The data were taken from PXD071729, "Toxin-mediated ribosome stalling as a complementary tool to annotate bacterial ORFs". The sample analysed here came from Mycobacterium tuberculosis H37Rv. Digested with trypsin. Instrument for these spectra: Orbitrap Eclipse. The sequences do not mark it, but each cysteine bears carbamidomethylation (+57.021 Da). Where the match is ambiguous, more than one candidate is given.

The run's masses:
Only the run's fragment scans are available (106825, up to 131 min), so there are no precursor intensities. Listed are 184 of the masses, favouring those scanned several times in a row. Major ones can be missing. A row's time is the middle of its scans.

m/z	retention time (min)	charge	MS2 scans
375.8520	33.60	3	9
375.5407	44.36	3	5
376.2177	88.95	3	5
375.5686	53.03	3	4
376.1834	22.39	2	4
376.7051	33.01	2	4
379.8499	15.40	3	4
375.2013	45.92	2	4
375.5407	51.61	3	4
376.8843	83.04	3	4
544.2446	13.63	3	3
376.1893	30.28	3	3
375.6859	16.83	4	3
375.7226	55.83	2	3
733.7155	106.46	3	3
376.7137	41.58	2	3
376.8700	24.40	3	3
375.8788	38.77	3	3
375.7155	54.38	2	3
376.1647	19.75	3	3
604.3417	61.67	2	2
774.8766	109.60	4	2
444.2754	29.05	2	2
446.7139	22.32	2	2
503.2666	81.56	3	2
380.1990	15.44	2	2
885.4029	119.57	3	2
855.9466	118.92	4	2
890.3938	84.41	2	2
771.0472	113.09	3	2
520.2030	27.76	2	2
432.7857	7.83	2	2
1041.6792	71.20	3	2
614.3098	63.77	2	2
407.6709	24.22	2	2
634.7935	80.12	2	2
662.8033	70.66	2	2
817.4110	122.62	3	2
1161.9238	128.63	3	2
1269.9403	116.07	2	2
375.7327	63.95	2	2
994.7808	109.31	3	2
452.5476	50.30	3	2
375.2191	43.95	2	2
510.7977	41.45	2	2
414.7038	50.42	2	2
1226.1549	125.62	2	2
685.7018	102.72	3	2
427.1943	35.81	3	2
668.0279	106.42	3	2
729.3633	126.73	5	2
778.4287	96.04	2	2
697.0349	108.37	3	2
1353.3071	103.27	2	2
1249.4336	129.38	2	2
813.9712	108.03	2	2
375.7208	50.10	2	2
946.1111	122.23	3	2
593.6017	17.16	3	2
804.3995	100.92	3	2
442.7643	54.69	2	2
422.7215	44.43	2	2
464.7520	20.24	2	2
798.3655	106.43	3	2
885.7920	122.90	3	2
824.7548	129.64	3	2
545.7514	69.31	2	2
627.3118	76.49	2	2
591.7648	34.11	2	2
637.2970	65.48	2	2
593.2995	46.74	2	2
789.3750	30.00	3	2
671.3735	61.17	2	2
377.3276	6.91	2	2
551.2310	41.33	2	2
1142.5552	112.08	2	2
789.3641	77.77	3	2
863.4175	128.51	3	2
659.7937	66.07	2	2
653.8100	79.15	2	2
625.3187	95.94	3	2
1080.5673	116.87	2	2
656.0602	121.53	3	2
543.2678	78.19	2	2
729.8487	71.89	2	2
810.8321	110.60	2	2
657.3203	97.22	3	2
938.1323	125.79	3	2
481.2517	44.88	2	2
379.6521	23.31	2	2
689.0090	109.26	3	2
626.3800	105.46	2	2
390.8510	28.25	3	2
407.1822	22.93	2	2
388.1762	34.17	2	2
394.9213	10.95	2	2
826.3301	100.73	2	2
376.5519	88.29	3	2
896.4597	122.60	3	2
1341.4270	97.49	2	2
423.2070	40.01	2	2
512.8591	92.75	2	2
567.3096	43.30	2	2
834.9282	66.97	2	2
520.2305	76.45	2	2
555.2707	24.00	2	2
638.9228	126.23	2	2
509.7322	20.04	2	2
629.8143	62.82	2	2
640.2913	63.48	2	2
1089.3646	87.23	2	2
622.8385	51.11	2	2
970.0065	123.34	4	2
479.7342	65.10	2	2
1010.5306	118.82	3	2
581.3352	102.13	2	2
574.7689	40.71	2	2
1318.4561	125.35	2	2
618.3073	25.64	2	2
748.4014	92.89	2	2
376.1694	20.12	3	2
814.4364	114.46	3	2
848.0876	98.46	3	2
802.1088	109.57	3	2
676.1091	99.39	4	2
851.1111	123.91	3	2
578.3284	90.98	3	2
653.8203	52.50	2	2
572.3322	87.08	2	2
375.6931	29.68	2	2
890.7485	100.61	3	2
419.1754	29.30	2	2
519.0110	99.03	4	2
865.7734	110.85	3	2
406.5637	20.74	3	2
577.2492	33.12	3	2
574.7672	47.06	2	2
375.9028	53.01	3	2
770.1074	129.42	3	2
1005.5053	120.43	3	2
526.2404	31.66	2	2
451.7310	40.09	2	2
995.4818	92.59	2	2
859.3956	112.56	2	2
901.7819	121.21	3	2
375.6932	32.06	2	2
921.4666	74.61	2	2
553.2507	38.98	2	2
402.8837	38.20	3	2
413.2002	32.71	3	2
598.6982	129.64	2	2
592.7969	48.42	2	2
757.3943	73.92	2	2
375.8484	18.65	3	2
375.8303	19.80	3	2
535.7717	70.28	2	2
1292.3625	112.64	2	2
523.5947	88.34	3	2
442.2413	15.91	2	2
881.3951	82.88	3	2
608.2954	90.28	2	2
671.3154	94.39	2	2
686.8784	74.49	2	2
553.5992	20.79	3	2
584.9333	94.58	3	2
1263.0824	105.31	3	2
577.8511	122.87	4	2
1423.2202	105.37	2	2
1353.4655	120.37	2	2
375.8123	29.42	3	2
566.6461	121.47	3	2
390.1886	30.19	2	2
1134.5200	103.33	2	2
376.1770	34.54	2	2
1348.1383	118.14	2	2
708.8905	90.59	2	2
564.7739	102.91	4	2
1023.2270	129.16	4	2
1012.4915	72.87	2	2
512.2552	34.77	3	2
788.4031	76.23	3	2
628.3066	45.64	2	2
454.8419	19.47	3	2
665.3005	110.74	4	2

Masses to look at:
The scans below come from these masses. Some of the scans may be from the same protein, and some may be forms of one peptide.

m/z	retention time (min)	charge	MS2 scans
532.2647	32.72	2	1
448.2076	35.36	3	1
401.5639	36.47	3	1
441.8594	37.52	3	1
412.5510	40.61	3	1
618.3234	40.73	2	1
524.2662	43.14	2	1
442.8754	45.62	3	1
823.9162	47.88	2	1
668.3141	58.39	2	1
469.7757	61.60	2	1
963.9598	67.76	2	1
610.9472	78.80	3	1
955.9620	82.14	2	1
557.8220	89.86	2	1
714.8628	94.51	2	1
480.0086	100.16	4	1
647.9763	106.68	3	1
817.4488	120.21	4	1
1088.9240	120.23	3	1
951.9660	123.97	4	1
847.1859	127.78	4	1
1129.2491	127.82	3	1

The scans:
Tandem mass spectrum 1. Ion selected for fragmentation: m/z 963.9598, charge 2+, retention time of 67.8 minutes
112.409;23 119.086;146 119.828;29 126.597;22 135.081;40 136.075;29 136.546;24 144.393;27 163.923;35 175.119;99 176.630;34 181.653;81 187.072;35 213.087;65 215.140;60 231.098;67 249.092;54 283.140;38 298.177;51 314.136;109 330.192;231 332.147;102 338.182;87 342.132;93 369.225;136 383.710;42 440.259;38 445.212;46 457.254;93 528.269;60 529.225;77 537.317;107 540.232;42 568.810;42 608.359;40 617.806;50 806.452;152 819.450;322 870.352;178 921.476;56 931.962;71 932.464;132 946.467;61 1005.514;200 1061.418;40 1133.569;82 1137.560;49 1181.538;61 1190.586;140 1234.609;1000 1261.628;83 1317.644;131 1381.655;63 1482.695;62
Identified fragments:
- y1, 175.119
- y2, 338.182
- y7, 806.452
- y8, 921.476
- y10, 1137.560
- y11, 1234.609
- y11²⁺, 617.806
- y12, 1381.655
- y13, 1482.695
- b2, 231.098
- b3, 332.147
- y12-CH4SO, 1317.644
- b2-H2O, 213.087
- b3-H2O, 314.136
- b5-H2O, 528.269
- precursor-CH4SO²⁺, 931.962
- imm(Y), 136.075
- precursor-CH4SO²⁺ iso1, 932.464
Peptide call: TETLTM[Oxidation]PSEDAQVAVYR (0.99)
From: Probable multifunctional mycocerosic acid synthase membrane-associated Mas (mas, I6Y231)
Probable second peptide in the scan: PDEPTGSADPLTSTEEAGGAGEPNAPAPPR (3+, m/z 963.44): b3 342.132, y3 369.225, y5 537.317, b5 540.232, y8 819.450, b9 870.352, y10 1005.514, y12 1133.569, b12 1181.538, y14 1261.628

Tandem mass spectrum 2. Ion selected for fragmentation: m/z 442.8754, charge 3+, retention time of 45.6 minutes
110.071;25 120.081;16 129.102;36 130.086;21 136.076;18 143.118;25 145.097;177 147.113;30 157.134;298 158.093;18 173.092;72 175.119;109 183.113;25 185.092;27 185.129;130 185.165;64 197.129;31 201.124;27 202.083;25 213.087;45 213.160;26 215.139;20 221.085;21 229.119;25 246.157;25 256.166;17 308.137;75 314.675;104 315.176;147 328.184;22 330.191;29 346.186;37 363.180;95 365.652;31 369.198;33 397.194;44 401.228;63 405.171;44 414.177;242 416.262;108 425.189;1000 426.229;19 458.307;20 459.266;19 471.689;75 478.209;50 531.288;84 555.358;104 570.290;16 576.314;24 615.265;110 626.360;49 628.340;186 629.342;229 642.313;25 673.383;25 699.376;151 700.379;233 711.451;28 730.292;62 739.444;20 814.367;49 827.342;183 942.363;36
Identified fragments:
- y1, 175.119
- y3, 363.180
- y4, 478.209
- y5, 615.265
- y5²⁺, 308.137
- y6, 730.292
- y6²⁺, 365.652
- y7, 827.342
- y7²⁺, 414.177
- y8, 942.363
- y8²⁺, 471.689
- b2, 173.092
- y1-NH3, 158.093
- y7-H2O²⁺, 405.171
- a2, 145.097
- int. VLD, 328.184
- imm(H), 110.071
Peptide call: TAVLDPDHDGMR (0.99)
From: Probable multifunctional mycocerosic acid synthase membrane-associated Mas (mas, I6Y231)
Probable second peptide in the scan: AIAPDLQR (2+, m/z 442.25): b2 185.129, b3 256.166, y3 416.262, y4 531.288, y5 628.340, y6 699.376

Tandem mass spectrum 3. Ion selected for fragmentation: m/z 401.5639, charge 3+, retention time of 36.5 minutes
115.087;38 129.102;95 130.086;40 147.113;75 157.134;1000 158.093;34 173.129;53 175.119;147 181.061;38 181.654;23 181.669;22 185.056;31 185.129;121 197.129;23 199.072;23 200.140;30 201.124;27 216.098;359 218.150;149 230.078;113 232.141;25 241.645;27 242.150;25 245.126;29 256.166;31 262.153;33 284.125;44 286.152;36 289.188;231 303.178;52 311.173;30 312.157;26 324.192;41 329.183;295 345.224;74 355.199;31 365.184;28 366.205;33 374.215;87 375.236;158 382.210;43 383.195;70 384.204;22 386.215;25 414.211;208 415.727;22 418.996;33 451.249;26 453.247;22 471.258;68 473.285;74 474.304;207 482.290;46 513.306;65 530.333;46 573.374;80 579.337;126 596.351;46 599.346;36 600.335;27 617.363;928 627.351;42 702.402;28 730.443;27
Identified fragments:
- y1, 175.119
- y3, 345.224
- y4, 482.290
- y4²⁺, 241.645
- y5, 579.337
- b2, 286.152
- b3, 414.211
- y1-NH3, 158.093
- a3, 386.215
Peptide call: REQPLPHGLR (0.90)
From: Probable multifunctional mycocerosic acid synthase membrane-associated Mas (mas, I6Y231)

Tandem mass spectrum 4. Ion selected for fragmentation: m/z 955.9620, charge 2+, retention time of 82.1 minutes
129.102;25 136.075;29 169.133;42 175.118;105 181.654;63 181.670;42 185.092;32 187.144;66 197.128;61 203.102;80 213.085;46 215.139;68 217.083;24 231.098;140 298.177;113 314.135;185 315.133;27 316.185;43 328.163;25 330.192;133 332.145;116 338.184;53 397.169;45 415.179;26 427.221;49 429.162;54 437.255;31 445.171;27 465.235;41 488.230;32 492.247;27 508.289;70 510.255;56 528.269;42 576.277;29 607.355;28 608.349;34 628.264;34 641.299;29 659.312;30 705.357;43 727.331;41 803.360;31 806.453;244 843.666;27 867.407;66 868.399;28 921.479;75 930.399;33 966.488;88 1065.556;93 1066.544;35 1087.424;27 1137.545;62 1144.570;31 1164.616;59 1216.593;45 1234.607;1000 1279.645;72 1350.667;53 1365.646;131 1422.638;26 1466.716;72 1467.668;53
Against scan 1, the neutral mass is about 16.00 Da lighter. The peaks in common include that scan's b2, b3, y1, y2, y7, y8, y10 and y11. Moved by the same mass: that scan's y12 to 1365.646, y13 to 1466.716.
Identified fragments:
- y1, 175.118
- y2, 338.184
- y3, 437.255
- y4, 508.289
- y5, 607.355
- y7, 806.453
- y8, 921.479
- y10, 1137.545
- y11, 1234.607
- y12, 1365.646
- y13, 1466.716
- b2, 231.098
- b3, 332.145
- y11-H2O, 1216.593
- b2-H2O, 213.085
- b3-H2O, 314.135
- b4-H2O, 427.221
- b5-H2O, 528.269
- b6-H2O, 659.312
- a2, 203.102
- int. PS, 185.092
- int. TL-CO, 187.144
- int. TL-H2O, 197.128
- int. TL, 215.139
- int. SE, 217.083
- int. TLT-H2O, 298.177
- int. DAQ, 315.133
- int. TLT, 316.185
- int. PSED, 429.162
- imm(Y), 136.075
Peptide call: TETLTMPSEDAQVAVYR (0.99)
From: Probable multifunctional mycocerosic acid synthase membrane-associated Mas (mas, I6Y231)

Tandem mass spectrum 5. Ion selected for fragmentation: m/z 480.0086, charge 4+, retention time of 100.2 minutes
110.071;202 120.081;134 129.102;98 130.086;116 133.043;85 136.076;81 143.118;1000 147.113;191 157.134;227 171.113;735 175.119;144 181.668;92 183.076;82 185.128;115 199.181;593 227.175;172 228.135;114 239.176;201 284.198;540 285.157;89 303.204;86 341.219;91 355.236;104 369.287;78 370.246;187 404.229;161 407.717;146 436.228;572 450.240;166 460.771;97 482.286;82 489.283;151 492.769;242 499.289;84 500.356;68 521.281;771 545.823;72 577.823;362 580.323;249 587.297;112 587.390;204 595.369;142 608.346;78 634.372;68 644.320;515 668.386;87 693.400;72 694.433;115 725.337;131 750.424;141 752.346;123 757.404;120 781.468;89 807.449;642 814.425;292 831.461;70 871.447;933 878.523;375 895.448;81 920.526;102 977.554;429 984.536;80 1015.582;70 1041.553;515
Identified fragments:
- y1, 175.119
- y6, 668.386
- y7, 781.468
- y8, 878.523
- y9, 1015.582
- y9-H2O²⁺, 499.289
- b2-NH3, 183.076
- imm(H), 110.071
- imm(C(cam)), 133.043
Peptide call: AQGACTITVHPLLGSHVR (0.90)
From: Probable multifunctional mycocerosic acid synthase membrane-associated Mas (mas, I6Y231)
Probable second peptide in the scan: VAIIGLGGLGHM[Oxidation]GVK (3+, m/z 479.95): y1 147.113, b2 171.113, b3 284.198, y3 303.204, y4 450.240, y5 587.297, y6 644.320, y7 757.404, y8 814.425, y9 871.447, y10 984.536, y11 1041.553

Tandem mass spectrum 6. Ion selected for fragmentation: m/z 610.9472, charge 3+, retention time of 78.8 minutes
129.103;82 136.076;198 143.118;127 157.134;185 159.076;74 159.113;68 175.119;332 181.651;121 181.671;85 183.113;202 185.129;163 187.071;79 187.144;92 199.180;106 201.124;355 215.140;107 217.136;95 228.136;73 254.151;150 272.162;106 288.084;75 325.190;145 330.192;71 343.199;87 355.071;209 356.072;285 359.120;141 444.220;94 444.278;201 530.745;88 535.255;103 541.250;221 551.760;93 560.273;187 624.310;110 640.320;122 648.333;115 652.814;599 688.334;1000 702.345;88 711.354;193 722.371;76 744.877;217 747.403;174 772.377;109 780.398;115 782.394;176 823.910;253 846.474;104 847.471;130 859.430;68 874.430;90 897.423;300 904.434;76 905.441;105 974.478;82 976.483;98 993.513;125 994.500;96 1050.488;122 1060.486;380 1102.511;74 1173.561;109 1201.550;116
Identified fragments:
- y1, 175.119
- y5, 541.250
- y6, 640.320
- y7, 711.354
- y8, 782.394
- y9, 897.423
- y10, 1060.486
- y10²⁺, 530.745
- y11, 1173.561
- a2, 201.124
- a3, 272.162
- int. AVG, 228.136
- int. DGD, 288.084
- int. ADGD, 359.120
- imm(Y), 136.076
Peptide call: EVADGDALYDAAVGHGDR (0.90)
From: Probable multifunctional mycocerosic acid synthase membrane-associated Mas (mas, I6Y231)

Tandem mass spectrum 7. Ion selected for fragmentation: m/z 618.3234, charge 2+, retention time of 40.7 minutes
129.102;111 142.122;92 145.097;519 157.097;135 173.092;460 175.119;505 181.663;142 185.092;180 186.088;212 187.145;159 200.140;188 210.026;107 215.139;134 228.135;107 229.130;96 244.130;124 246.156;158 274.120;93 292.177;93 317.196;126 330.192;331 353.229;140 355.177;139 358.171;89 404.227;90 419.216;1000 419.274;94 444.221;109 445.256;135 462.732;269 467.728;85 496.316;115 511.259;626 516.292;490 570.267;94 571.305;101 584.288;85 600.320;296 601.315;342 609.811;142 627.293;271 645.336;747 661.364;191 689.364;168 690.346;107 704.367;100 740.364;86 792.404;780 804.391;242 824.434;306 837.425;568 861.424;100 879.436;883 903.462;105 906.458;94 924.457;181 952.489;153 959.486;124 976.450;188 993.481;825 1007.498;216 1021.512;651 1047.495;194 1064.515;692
Identified fragments:
- y1, 175.119
- y4, 570.267
- y5, 627.293
- y6, 740.364
- y7, 837.425
- y7²⁺, 419.216
- y8, 924.457
- y8²⁺, 462.732
- y9, 1021.512
- y9²⁺, 511.259
- b2, 215.139
- a2, 187.145
- precursor-NH3²⁺, 609.811
Peptide call: LTPSPLGHEER (0.99)
From: Probable multifunctional mycocerosic acid synthase membrane-associated Mas (mas, I6Y231)
Probable second peptide in the scan: TAANSFEAQAAR (2+, m/z 618.80): b2 173.092, b3 244.130, y2 246.156, y3 317.196, b4 358.171, y4 445.256, y5 516.292, y6 645.336, y7 792.404, y8 879.436, y9 993.481, y10 1064.515

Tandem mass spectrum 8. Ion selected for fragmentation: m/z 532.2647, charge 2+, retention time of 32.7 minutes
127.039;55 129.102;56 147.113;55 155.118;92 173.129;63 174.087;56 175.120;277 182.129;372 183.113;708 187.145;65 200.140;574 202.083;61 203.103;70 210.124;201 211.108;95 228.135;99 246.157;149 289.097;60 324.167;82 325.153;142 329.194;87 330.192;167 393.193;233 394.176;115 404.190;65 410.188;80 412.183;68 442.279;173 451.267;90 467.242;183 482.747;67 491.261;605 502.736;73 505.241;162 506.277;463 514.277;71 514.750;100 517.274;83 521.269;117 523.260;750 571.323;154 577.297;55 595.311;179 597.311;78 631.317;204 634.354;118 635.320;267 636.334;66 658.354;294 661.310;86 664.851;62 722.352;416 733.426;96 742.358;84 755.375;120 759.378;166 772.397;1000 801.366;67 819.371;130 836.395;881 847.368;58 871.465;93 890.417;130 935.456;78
Identified fragments:
- y1, 175.120
- y2, 246.157
- y3, 393.193
- y4, 506.277
- y5, 635.320
- y6, 722.352
- y7, 836.395
- y8, 935.456
- b2, 228.135
- y3-CH4SO, 329.194
- y4-CH4SO, 442.279
- y5-CH4SO, 571.323
- y6-CH4SO, 658.354
- y7-CH4SO, 772.397
- y7-NH3, 819.371
- y7-NH3²⁺, 410.188
- y8-CH4SO, 871.465
- b2-H2O, 210.124
- b2-NH3, 211.108
- b3-H2O, 324.167
- b3-NH3, 325.153
- b4-NH3, 412.183
- a2, 200.140
- precursor-H2O²⁺, 523.260
- int. NS-CO, 174.087
- int. NS, 202.083
Peptide call: QVNSELM[Oxidation]AR (0.99)
From: Probable multifunctional mycocerosic acid synthase membrane-associated Mas (mas, I6Y231)

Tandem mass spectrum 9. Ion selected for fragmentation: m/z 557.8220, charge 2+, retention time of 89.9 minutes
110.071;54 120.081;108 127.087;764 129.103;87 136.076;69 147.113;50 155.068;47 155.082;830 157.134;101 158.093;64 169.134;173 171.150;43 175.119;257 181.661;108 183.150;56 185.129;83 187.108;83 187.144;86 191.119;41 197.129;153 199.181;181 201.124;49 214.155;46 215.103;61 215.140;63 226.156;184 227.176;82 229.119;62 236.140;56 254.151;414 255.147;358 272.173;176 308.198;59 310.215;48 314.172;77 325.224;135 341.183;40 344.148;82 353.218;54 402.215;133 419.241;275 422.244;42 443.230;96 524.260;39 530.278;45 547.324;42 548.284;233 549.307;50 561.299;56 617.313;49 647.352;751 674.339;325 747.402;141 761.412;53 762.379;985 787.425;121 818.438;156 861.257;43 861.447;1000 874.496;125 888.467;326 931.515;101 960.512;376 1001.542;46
Identified fragments:
- y1, 175.119
- y4, 617.313
- y5, 674.339
- y6, 787.425
- y7, 888.467
- y8, 1001.542
- b2, 227.176
- y1-NH3, 158.093
- b3-H2O, 310.215
- a2, 199.181
- precursor-NH3²⁺, 549.307
Peptide call: LLTLGWQQR (0.90)
From: Probable multifunctional mycocerosic acid synthase membrane-associated Mas (mas, I6Y231)

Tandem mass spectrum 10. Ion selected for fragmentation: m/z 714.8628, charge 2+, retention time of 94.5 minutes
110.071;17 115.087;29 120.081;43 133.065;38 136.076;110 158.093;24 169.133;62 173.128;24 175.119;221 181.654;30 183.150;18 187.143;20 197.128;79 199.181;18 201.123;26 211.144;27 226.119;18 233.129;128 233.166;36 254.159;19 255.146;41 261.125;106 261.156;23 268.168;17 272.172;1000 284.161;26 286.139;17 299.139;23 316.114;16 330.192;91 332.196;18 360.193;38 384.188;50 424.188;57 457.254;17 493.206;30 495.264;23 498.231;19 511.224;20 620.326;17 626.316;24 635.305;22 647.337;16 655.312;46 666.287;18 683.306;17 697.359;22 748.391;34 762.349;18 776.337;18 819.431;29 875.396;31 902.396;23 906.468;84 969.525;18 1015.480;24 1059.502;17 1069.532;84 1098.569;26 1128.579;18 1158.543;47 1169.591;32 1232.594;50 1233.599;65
Identified fragments:
- y1, 175.119
- y2, 272.172
- y7, 819.431
- y8, 906.468
- y9, 1069.532
- y10, 1232.594
- b2, 197.128
- b3, 360.193
- y1-NH3, 158.093
- y2-H2O, 254.159
- y2-NH3, 255.146
- a2, 169.133
- a3, 332.196
- int. PY-CO, 233.129
- int. PY, 261.125
- int. PYY, 424.188
- int. PYYSAT, 683.306
- imm(F), 120.081
- imm(Y), 136.076
- y10 iso1, 1233.599
Peptide call: VPYYSATLFDPR (0.99)
From: Probable multifunctional mycocerosic acid synthase membrane-associated Mas (mas, I6Y231)

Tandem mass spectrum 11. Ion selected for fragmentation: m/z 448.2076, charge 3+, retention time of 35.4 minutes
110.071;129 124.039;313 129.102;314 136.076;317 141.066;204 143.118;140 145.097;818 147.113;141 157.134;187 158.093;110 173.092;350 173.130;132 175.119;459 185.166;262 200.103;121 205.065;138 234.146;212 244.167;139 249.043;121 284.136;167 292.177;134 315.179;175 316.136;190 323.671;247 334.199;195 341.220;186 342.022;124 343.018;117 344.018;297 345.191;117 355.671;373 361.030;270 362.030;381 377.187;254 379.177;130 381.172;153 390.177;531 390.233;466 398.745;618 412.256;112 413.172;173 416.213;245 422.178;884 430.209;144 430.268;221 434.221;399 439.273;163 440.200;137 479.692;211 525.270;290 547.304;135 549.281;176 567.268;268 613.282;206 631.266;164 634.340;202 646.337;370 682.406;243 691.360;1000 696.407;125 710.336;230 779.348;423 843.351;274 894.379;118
Relative to scan 2, the neutral mass is about 16.00 Da heavier. The peaks in common include scan 2's b2 and y1. Moved by the same mass, divided by the ion's charge: that scan's y3 to 379.177, y5 to 631.266, y5²⁺ to 316.136, y7 to 843.351, y7²⁺ to 422.178.
Identified fragments:
- y1, 175.119
- y3, 379.177
- y5, 631.266
- y5²⁺, 316.136
- y7, 843.351
- y7²⁺, 422.178
- y8²⁺, 479.692
- b2, 173.092
- y1-NH3, 158.093
- y3-CH4SO, 315.179
- y4-CH4SO, 430.209
- y5-CH4SO, 567.268
- y5-CH4SO²⁺, 284.136
- y7-CH4SO, 779.348
- y7-CH4SO²⁺, 390.177
- y7-H2O²⁺, 413.172
- y8-CH4SO, 894.379
- b8-H2O²⁺, 416.213
- a2, 145.097
- a3, 244.167
- imm(H), 110.071
Peptide call: TAVLDPDHDGM[Oxidation]R (0.99)
From: Probable multifunctional mycocerosic acid synthase membrane-associated Mas (mas, I6Y231)

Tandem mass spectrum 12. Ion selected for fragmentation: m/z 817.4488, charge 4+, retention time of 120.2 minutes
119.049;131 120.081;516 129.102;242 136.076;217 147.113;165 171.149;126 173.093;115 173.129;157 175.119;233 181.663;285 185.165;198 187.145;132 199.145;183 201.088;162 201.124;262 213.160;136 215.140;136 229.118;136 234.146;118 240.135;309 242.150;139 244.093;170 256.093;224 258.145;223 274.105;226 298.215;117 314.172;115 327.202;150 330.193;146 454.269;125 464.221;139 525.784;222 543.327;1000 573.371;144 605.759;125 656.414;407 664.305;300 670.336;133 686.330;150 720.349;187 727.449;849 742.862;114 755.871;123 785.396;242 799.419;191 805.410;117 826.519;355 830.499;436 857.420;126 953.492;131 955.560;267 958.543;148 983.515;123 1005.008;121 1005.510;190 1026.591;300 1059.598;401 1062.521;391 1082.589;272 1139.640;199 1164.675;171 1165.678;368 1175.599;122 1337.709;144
Identified fragments:
- y1, 175.119
- y5, 543.327
- y6, 656.414
- y7, 727.449
- y8, 826.519
- y9, 955.560
- y10, 1026.591
- b3, 258.145
- b3-H2O, 240.135
- b23-H2O²⁺, 1005.008
- a2, 129.102
- int. LGA, 242.150
- int. LAE, 314.172
- imm(F), 120.081
- b23-H2O²⁺ iso1, 1005.510
Peptide call: GVTLGAAFGGLTTAHTAEAGAATVLAEVALPASIR selected as M+2 (0.60)
From: Probable multifunctional mycocerosic acid synthase membrane-associated Mas (mas, I6Y231), if the peptide is right

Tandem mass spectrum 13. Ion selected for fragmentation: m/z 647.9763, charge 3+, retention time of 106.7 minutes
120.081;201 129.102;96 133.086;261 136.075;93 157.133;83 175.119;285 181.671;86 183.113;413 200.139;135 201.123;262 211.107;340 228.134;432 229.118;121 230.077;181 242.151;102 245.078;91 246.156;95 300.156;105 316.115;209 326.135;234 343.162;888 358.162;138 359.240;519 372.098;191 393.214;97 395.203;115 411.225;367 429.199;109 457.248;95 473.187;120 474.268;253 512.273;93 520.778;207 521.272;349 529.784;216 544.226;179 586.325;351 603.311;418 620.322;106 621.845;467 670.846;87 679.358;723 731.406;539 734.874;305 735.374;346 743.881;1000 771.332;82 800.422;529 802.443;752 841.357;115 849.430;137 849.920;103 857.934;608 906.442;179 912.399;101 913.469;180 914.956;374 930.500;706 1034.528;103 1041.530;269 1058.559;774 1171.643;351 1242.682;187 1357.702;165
Identified fragments:
- y1, 175.119
- y3, 395.203
- y7, 841.357
- y8, 912.399
- imm(F), 120.081
- imm(Y), 136.075
Peptide call: NTVQFAAAVQAAMEDGYR (0.60)
From: Probable multifunctional mycocerosic acid synthase membrane-associated Mas (mas, I6Y231), if the peptide is right
Probable second peptide in the scan: LNDLEDALQQAKEDLAR (3+, m/z 648.00): b2 228.134, y2 246.156, b3 343.162, y3 359.240, y4 474.268, y5 603.311, y6 731.406, y7 802.443, y8 930.500, y9 1058.559, y10 1171.643, y11 1242.682, y12 1357.702

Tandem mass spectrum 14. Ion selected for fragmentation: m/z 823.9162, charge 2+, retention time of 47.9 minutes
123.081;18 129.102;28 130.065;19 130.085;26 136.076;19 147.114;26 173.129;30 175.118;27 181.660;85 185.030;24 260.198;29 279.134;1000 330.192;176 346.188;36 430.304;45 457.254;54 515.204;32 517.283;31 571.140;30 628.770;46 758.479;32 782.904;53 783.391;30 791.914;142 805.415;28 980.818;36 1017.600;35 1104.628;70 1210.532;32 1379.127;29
Identified fragments:
- y1, 147.114
- y2, 260.198
- y4, 430.304
- y8, 758.479
- y11, 1017.600
- y12, 1104.628
- y1-H2O, 129.102
- y1-NH3, 130.085
- b14-H2O²⁺, 628.770
- precursor-CH4SO²⁺, 791.914
Peptide call: SNM[Oxidation]GHSTASAGTVGLIK (0.90)
From: Probable multifunctional mycocerosic acid synthase membrane-associated Mas (mas, I6Y231)

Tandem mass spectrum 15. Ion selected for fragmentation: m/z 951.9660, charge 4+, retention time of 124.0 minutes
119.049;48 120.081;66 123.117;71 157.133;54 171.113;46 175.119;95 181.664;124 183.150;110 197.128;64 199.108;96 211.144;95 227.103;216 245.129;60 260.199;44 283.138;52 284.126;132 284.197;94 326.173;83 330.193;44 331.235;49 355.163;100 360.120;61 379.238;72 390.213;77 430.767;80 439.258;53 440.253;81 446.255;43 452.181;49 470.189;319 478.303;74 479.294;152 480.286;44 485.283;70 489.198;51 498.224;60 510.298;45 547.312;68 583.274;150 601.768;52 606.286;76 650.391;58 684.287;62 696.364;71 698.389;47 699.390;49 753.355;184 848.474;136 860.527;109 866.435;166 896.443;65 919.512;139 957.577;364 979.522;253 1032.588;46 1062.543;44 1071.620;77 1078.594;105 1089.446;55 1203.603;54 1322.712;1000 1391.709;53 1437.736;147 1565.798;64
Identified fragments:
- y2, 260.199
- y3, 331.235
- y4, 446.255
- y5, 547.312
- y8, 848.474
- y9, 919.512
- y10, 1032.588
- y13, 1391.709
- y13²⁺, 696.364
- b5, 510.298
- a2, 157.133
Peptide call: ALPEVGDGEAGSWLLIDTSN[Deamidated]AVDTPDM[Oxidation]LASTLTDALK selected as M+1 (0.85)
From: Probable multifunctional mycocerosic acid synthase membrane-associated Mas (mas, I6Y231)

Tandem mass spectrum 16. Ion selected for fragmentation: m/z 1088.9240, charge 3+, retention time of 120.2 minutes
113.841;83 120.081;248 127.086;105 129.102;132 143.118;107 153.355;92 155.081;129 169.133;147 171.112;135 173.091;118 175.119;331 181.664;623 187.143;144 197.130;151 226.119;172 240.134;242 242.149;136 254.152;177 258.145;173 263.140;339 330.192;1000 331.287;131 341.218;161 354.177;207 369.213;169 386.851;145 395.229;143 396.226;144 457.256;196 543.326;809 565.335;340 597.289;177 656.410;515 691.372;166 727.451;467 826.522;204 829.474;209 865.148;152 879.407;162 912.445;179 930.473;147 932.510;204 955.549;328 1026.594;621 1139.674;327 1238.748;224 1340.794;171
Identified fragments:
- y1, 175.119
- y5, 543.326
- y6, 656.410
- y7, 727.451
- y8, 826.522
- y9, 955.549
- y10, 1026.594
- y11, 1139.674
- y12, 1238.748
- b3, 258.145
- b3-H2O, 240.134
- a2, 129.102
- int. LG-CO, 143.118
- int. TA-H2O, 155.081
- int. LG, 171.112
- int. TA, 173.091
- int. LGA, 242.149
- int. LPAS, 369.213
- imm(F), 120.081
Peptide call: GVTLGAAFGGLTTAHTAEAGAATVLAEVALPASIR (0.90)
From: Probable multifunctional mycocerosic acid synthase membrane-associated Mas (mas, I6Y231)

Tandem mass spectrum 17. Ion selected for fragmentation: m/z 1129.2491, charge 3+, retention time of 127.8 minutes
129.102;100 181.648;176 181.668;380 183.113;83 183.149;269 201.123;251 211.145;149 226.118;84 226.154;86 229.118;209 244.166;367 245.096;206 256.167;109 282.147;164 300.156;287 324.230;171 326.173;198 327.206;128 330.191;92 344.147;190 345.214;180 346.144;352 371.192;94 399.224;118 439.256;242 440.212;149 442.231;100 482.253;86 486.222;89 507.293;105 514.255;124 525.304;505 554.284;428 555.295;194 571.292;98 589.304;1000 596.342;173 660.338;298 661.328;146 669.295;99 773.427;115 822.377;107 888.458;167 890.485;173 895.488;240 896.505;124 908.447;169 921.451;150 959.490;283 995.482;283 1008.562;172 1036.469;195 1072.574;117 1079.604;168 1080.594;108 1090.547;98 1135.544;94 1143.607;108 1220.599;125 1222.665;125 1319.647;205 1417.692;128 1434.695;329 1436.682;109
Identified fragments:
- y2, 244.166
- y3, 345.214
- y5, 589.304
- y6, 660.338
- y7, 773.427
- y8, 888.458
- y9, 959.490
- y10, 1072.574
- y11, 1143.607
- b2, 229.118
- b3, 300.156
- b4, 399.224
- b5, 514.255
- b9, 908.447
- b10, 995.482
- b12, 1220.599
- b13, 1319.647
- b14, 1434.695
- y1-H2O, 129.102
- y2-H2O, 226.154
- y3-H2O, 327.206
- y5-CH4SO, 525.304
- y5-H2O, 571.292
- y6-CH4SO, 596.342
- y9-CH4SO, 895.488
- b3-H2O, 282.147
- a2, 201.123
- int. PI-CO, 183.149
- int. PI, 211.145
- int. PQ, 226.118
- int. PM[Oxidation], 245.096
- int. LAA, 256.167
- int. PIL, 324.230
- int. DPI, 326.173
- int. LDD, 344.147
- int. PM[Oxidation]T, 346.144
- int. DLAA, 371.192
- int. DPIL, 439.256
- int. PQVD, 440.212
- int. PILDD, 554.284
Peptide call: EVAVDVASHSPQVDPILDDLAAALADIAPM[Oxidation]TPK (0.98)
From: Probable multifunctional mycocerosic acid synthase membrane-associated Mas (mas, I6Y231)

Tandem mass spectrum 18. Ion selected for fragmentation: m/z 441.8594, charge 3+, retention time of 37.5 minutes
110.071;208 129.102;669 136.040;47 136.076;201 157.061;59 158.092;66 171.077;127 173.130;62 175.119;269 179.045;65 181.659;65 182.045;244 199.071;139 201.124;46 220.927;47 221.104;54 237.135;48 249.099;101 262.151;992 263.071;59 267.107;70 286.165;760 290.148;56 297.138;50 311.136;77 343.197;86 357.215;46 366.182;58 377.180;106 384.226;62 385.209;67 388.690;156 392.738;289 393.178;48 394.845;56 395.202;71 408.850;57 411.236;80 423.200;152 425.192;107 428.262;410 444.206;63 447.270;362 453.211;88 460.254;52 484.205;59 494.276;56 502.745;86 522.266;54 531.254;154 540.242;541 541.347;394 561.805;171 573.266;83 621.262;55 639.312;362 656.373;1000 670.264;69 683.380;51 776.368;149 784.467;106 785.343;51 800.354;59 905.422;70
Identified fragments:
- y1, 175.119
- y2, 262.151
- y3, 377.180
- y4, 540.242
- y5, 639.312
- y6, 776.368
- y6²⁺, 388.690
- y7, 905.422
- y7²⁺, 453.211
- y8²⁺, 502.745
- y9²⁺, 531.254
- b2, 263.071
- y1-NH3, 158.092
- y7-H2O²⁺, 444.206
- b2-CH4SO, 199.071
- b5-CH4SO, 484.205
- b6-CH4SO, 621.262
- int. GVEH, 423.200
- imm(H), 110.071
- imm(Y), 136.076
Peptide call: DM[Oxidation]GVEHVYDSR (0.99)
From: Probable multifunctional mycocerosic acid synthase membrane-associated Mas (mas, I6Y231)
Probable second peptide in the scan: VKDLPGVR (2+, m/z 442.27): b3 343.197, y4 428.262, y5 541.347, y6 656.373, y7 784.467

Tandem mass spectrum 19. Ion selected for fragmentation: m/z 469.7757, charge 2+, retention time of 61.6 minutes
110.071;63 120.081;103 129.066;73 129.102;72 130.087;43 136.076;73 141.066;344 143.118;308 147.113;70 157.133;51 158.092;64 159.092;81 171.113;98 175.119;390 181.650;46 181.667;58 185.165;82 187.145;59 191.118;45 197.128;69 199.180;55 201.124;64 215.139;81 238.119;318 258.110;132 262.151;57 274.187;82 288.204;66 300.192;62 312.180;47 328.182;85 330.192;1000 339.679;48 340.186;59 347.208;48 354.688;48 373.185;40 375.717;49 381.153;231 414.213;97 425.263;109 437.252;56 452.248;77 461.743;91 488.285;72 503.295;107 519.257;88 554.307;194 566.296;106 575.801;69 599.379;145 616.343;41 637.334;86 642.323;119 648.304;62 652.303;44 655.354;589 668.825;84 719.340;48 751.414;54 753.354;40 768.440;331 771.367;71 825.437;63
Identified fragments:
- y1, 175.119
- y2, 312.180
- y3, 425.263
- y4, 554.307
- y5, 655.354
- y5²⁺, 328.182
- y6, 768.440
- b2, 171.113
- y1-NH3, 158.092
- y6-NH3, 751.414
- y6-H2O²⁺, 375.717
- a2, 143.118
- imm(H), 110.071
Peptide call: GLLTELHR (0.99)
From: Probable multifunctional mycocerosic acid synthase membrane-associated Mas (mas, I6Y231)

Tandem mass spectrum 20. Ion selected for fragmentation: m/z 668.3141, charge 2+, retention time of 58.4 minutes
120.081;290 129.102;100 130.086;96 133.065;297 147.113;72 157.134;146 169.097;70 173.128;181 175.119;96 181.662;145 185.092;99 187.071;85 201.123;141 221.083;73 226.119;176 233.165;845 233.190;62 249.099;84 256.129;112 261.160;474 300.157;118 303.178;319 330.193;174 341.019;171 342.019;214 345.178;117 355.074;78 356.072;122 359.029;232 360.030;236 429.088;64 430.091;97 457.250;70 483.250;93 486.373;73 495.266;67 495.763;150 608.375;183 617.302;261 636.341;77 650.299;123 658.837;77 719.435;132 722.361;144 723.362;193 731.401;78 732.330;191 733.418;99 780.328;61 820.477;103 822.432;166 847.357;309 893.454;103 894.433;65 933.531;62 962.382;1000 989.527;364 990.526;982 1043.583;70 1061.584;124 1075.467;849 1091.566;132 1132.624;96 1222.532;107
Identified fragments:
- y1, 175.119
- y2, 303.178
- y5, 617.302
- y6, 732.330
- y7, 847.357
- y8, 962.382
- y9, 1075.467
- y10, 1222.532
- b2, 261.160
- a2, 233.165
- imm(F), 120.081
Peptide call: LFIDDDGQEQR (0.99)
From: Probable multifunctional mycocerosic acid synthase membrane-associated Mas (mas, I6Y231)

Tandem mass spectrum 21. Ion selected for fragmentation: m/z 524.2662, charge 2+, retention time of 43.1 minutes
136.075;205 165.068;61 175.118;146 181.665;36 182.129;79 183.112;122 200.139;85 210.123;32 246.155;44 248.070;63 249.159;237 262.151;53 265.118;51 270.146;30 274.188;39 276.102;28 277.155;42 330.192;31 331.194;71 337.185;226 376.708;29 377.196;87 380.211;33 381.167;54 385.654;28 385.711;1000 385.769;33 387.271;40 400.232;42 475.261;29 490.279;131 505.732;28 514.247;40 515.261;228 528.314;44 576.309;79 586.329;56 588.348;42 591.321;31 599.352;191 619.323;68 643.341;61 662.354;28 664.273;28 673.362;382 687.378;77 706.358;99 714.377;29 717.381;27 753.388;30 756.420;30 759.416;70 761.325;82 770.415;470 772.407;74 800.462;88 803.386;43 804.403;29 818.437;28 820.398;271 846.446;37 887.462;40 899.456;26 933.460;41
Relative to scan 8, this peptide measures about 16.00 Da lighter. Recurring here: that scan's y1 and y2. Moved by the same mass: that scan's y3 to 377.196, y4 to 490.279, y5 to 619.323, y6 to 706.358, y7 to 820.398.
Identified fragments:
- y1, 175.118
- y2, 246.155
- y3, 377.196
- y4, 490.279
- y5, 619.323
- y6, 706.358
- y7, 820.398
- b2-H2O, 210.123
- a2, 200.139
- precursor-H2O²⁺, 515.261
Peptide call: QVNSELMAR (0.99)
From: Probable multifunctional mycocerosic acid synthase membrane-associated Mas (mas, I6Y231)
Probable second peptide in the scan: M[Oxidation]QGDPDVLR (2+, m/z 523.75): b2 276.102, y3 387.271, y5 599.352, y6 714.377, y8 899.456

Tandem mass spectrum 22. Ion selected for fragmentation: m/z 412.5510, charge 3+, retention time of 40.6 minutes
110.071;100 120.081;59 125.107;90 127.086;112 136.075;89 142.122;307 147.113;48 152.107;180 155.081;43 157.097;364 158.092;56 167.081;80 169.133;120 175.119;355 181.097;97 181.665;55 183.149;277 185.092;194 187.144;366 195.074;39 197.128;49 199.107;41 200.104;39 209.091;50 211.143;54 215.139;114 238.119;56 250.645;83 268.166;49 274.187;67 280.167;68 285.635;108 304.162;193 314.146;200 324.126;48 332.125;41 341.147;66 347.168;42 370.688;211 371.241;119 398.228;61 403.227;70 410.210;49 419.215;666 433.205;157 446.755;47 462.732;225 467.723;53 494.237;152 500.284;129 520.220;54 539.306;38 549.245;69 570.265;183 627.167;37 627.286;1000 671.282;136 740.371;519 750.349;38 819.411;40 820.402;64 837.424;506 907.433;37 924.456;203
Same neutral mass as scan 7, at another charge and at about the same time. The peaks in common include that scan's y1, y4, y5, y6, y7, y7²⁺, y8 and y8²⁺.
Identified fragments:
- y1, 175.119
- y2, 304.162
- y3, 433.205
- y4, 570.265
- y4²⁺, 285.635
- y5, 627.286
- y5²⁺, 314.146
- y6, 740.371
- y6²⁺, 370.688
- y7, 837.424
- y7²⁺, 419.215
- y8, 924.456
- y8²⁺, 462.732
- b2, 215.139
- y1-NH3, 158.092
- y7-H2O, 819.411
- y7-NH3, 820.402
- y7-H2O²⁺, 410.210
- y8-NH3, 907.433
- b2-H2O, 197.128
- a2, 187.144
- int. PS-CO, 157.097
- int. PS-H2O, 167.081
- int. TP-H2O, 181.097
- int. PL-CO, 183.149
- int. PS, 185.092
- int. TP, 199.107
- int. PL, 211.143
- int. PLG, 268.166
- imm(H), 110.071
Peptide call: LTPSPLGHEER (0.99)
From: Probable multifunctional mycocerosic acid synthase membrane-associated Mas (mas, I6Y231)

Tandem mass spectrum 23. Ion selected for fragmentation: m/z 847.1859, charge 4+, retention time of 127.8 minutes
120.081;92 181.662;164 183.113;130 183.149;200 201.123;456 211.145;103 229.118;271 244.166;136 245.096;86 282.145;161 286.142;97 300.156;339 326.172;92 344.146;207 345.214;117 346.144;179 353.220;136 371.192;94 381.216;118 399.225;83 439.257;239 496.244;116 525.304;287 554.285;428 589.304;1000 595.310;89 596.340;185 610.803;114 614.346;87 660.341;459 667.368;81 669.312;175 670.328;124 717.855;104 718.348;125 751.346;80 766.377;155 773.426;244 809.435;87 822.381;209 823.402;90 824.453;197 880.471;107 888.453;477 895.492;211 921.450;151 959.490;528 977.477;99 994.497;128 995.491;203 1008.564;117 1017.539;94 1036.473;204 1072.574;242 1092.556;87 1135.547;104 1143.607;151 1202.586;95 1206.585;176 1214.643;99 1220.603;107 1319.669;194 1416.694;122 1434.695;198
The same neutral mass as scan 17, at another charge and at about the same time. Recurring here: that scan's y3, y5, y6, y7, y8, y9, y10 and y11.
Identified fragments:
- y2, 244.166
- y3, 345.214
- y5, 589.304
- y6, 660.341
- y7, 773.426
- y8, 888.453
- y9, 959.490
- y10, 1072.574
- y11, 1143.607
- y12, 1214.643
- b2, 229.118
- b3, 300.156
- b4, 399.225
- b10, 995.491
- b12, 1220.603
- b12²⁺, 610.803
- b13, 1319.669
- b14, 1434.695
- b14²⁺, 717.855
- b15²⁺, 766.377
- b19²⁺, 994.497
- y5-CH4SO, 525.304
- y6-CH4SO, 596.340
- y8-CH4SO, 824.453
- y9-CH4SO, 895.492
- b3-H2O, 282.145
- b4-H2O, 381.216
- b5-H2O, 496.244
- b6-H2O, 595.310
- b10-H2O, 977.477
- b12-H2O, 1202.586
- b14-H2O, 1416.694
- a2, 201.123
- int. PI-CO, 183.149
- int. PI, 211.145
- int. PM[Oxidation], 245.096
- int. AVD, 286.142
- int. DPI, 326.172
- int. LDD, 344.146
- int. PM[Oxidation]T, 346.144
- int. DLAA, 371.192
- int. DPIL, 439.257
- int. PILDD, 554.285
- int. PILDDL, 667.368
Peptide call: EVAVDVASHSPQVDPILDDLAAALADIAPM[Oxidation]TPK (0.99)
From: Probable multifunctional mycocerosic acid synthase membrane-associated Mas (mas, I6Y231)

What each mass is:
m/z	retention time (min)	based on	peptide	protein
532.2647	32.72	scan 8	QVNSELM[Oxidation]AR	mas
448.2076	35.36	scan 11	TAVLDPDHDGM[Oxidation]R	mas
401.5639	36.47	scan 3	REQPLPHGLR	mas
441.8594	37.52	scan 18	DM[Oxidation]GVEHVYDSR	mas
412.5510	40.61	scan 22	LTPSPLGHEER	mas
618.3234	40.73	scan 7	LTPSPLGHEER	mas
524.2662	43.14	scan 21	QVNSELMAR	mas
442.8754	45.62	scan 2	TAVLDPDHDGMR	mas
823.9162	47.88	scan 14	SNM[Oxidation]GHSTASAGTVGLIK	mas
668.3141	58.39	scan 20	LFIDDDGQEQR	mas
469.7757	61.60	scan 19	GLLTELHR	mas
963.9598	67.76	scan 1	TETLTM[Oxidation]PSEDAQVAVYR	mas
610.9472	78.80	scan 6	EVADGDALYDAAVGHGDR	mas
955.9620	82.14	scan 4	TETLTMPSEDAQVAVYR	mas
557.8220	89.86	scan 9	LLTLGWQQR	mas
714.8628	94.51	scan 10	VPYYSATLFDPR	mas
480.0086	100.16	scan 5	AQGACTITVHPLLGSHVR	mas
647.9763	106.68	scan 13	NTVQFAAAVQAAMEDGYR (uncertain)	mas, if the peptide is right
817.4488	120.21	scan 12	GVTLGAAFGGLTTAHTAEAGAATVLAEVALPASIR selected as M+2 (uncertain)	mas, if the peptide is right
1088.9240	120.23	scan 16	GVTLGAAFGGLTTAHTAEAGAATVLAEVALPASIR	mas
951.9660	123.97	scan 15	ALPEVGDGEAGSWLLIDTSN[Deamidated]AVDTPDM[Oxidation]LASTLTDALK selected as M+1	mas
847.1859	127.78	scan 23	EVAVDVASHSPQVDPILDDLAAALADIAPM[Oxidation]TPK	mas
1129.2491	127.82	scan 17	EVAVDVASHSPQVDPILDDLAAALADIAPM[Oxidation]TPK	mas

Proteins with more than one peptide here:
- Scans 1, 2, 3, 4, 5, 6, 7, 8, 9, 10, 11, 14, 15, 16, 17, 18, 19, 20, 21, 22 and 23: 16 peptides of Probable multifunctional mycocerosic acid synthase membrane-associated Mas (mas, I6Y231). These scans cover residues 277-293, 344-360, 514-531, 670-678, 719-763, 830-847, 876-904, 1047-1081, 1190-1235, 1399-1409, 1411-1422 and 1601-1611 of its 2111 residues. Scans 12 and 13 may belong here too.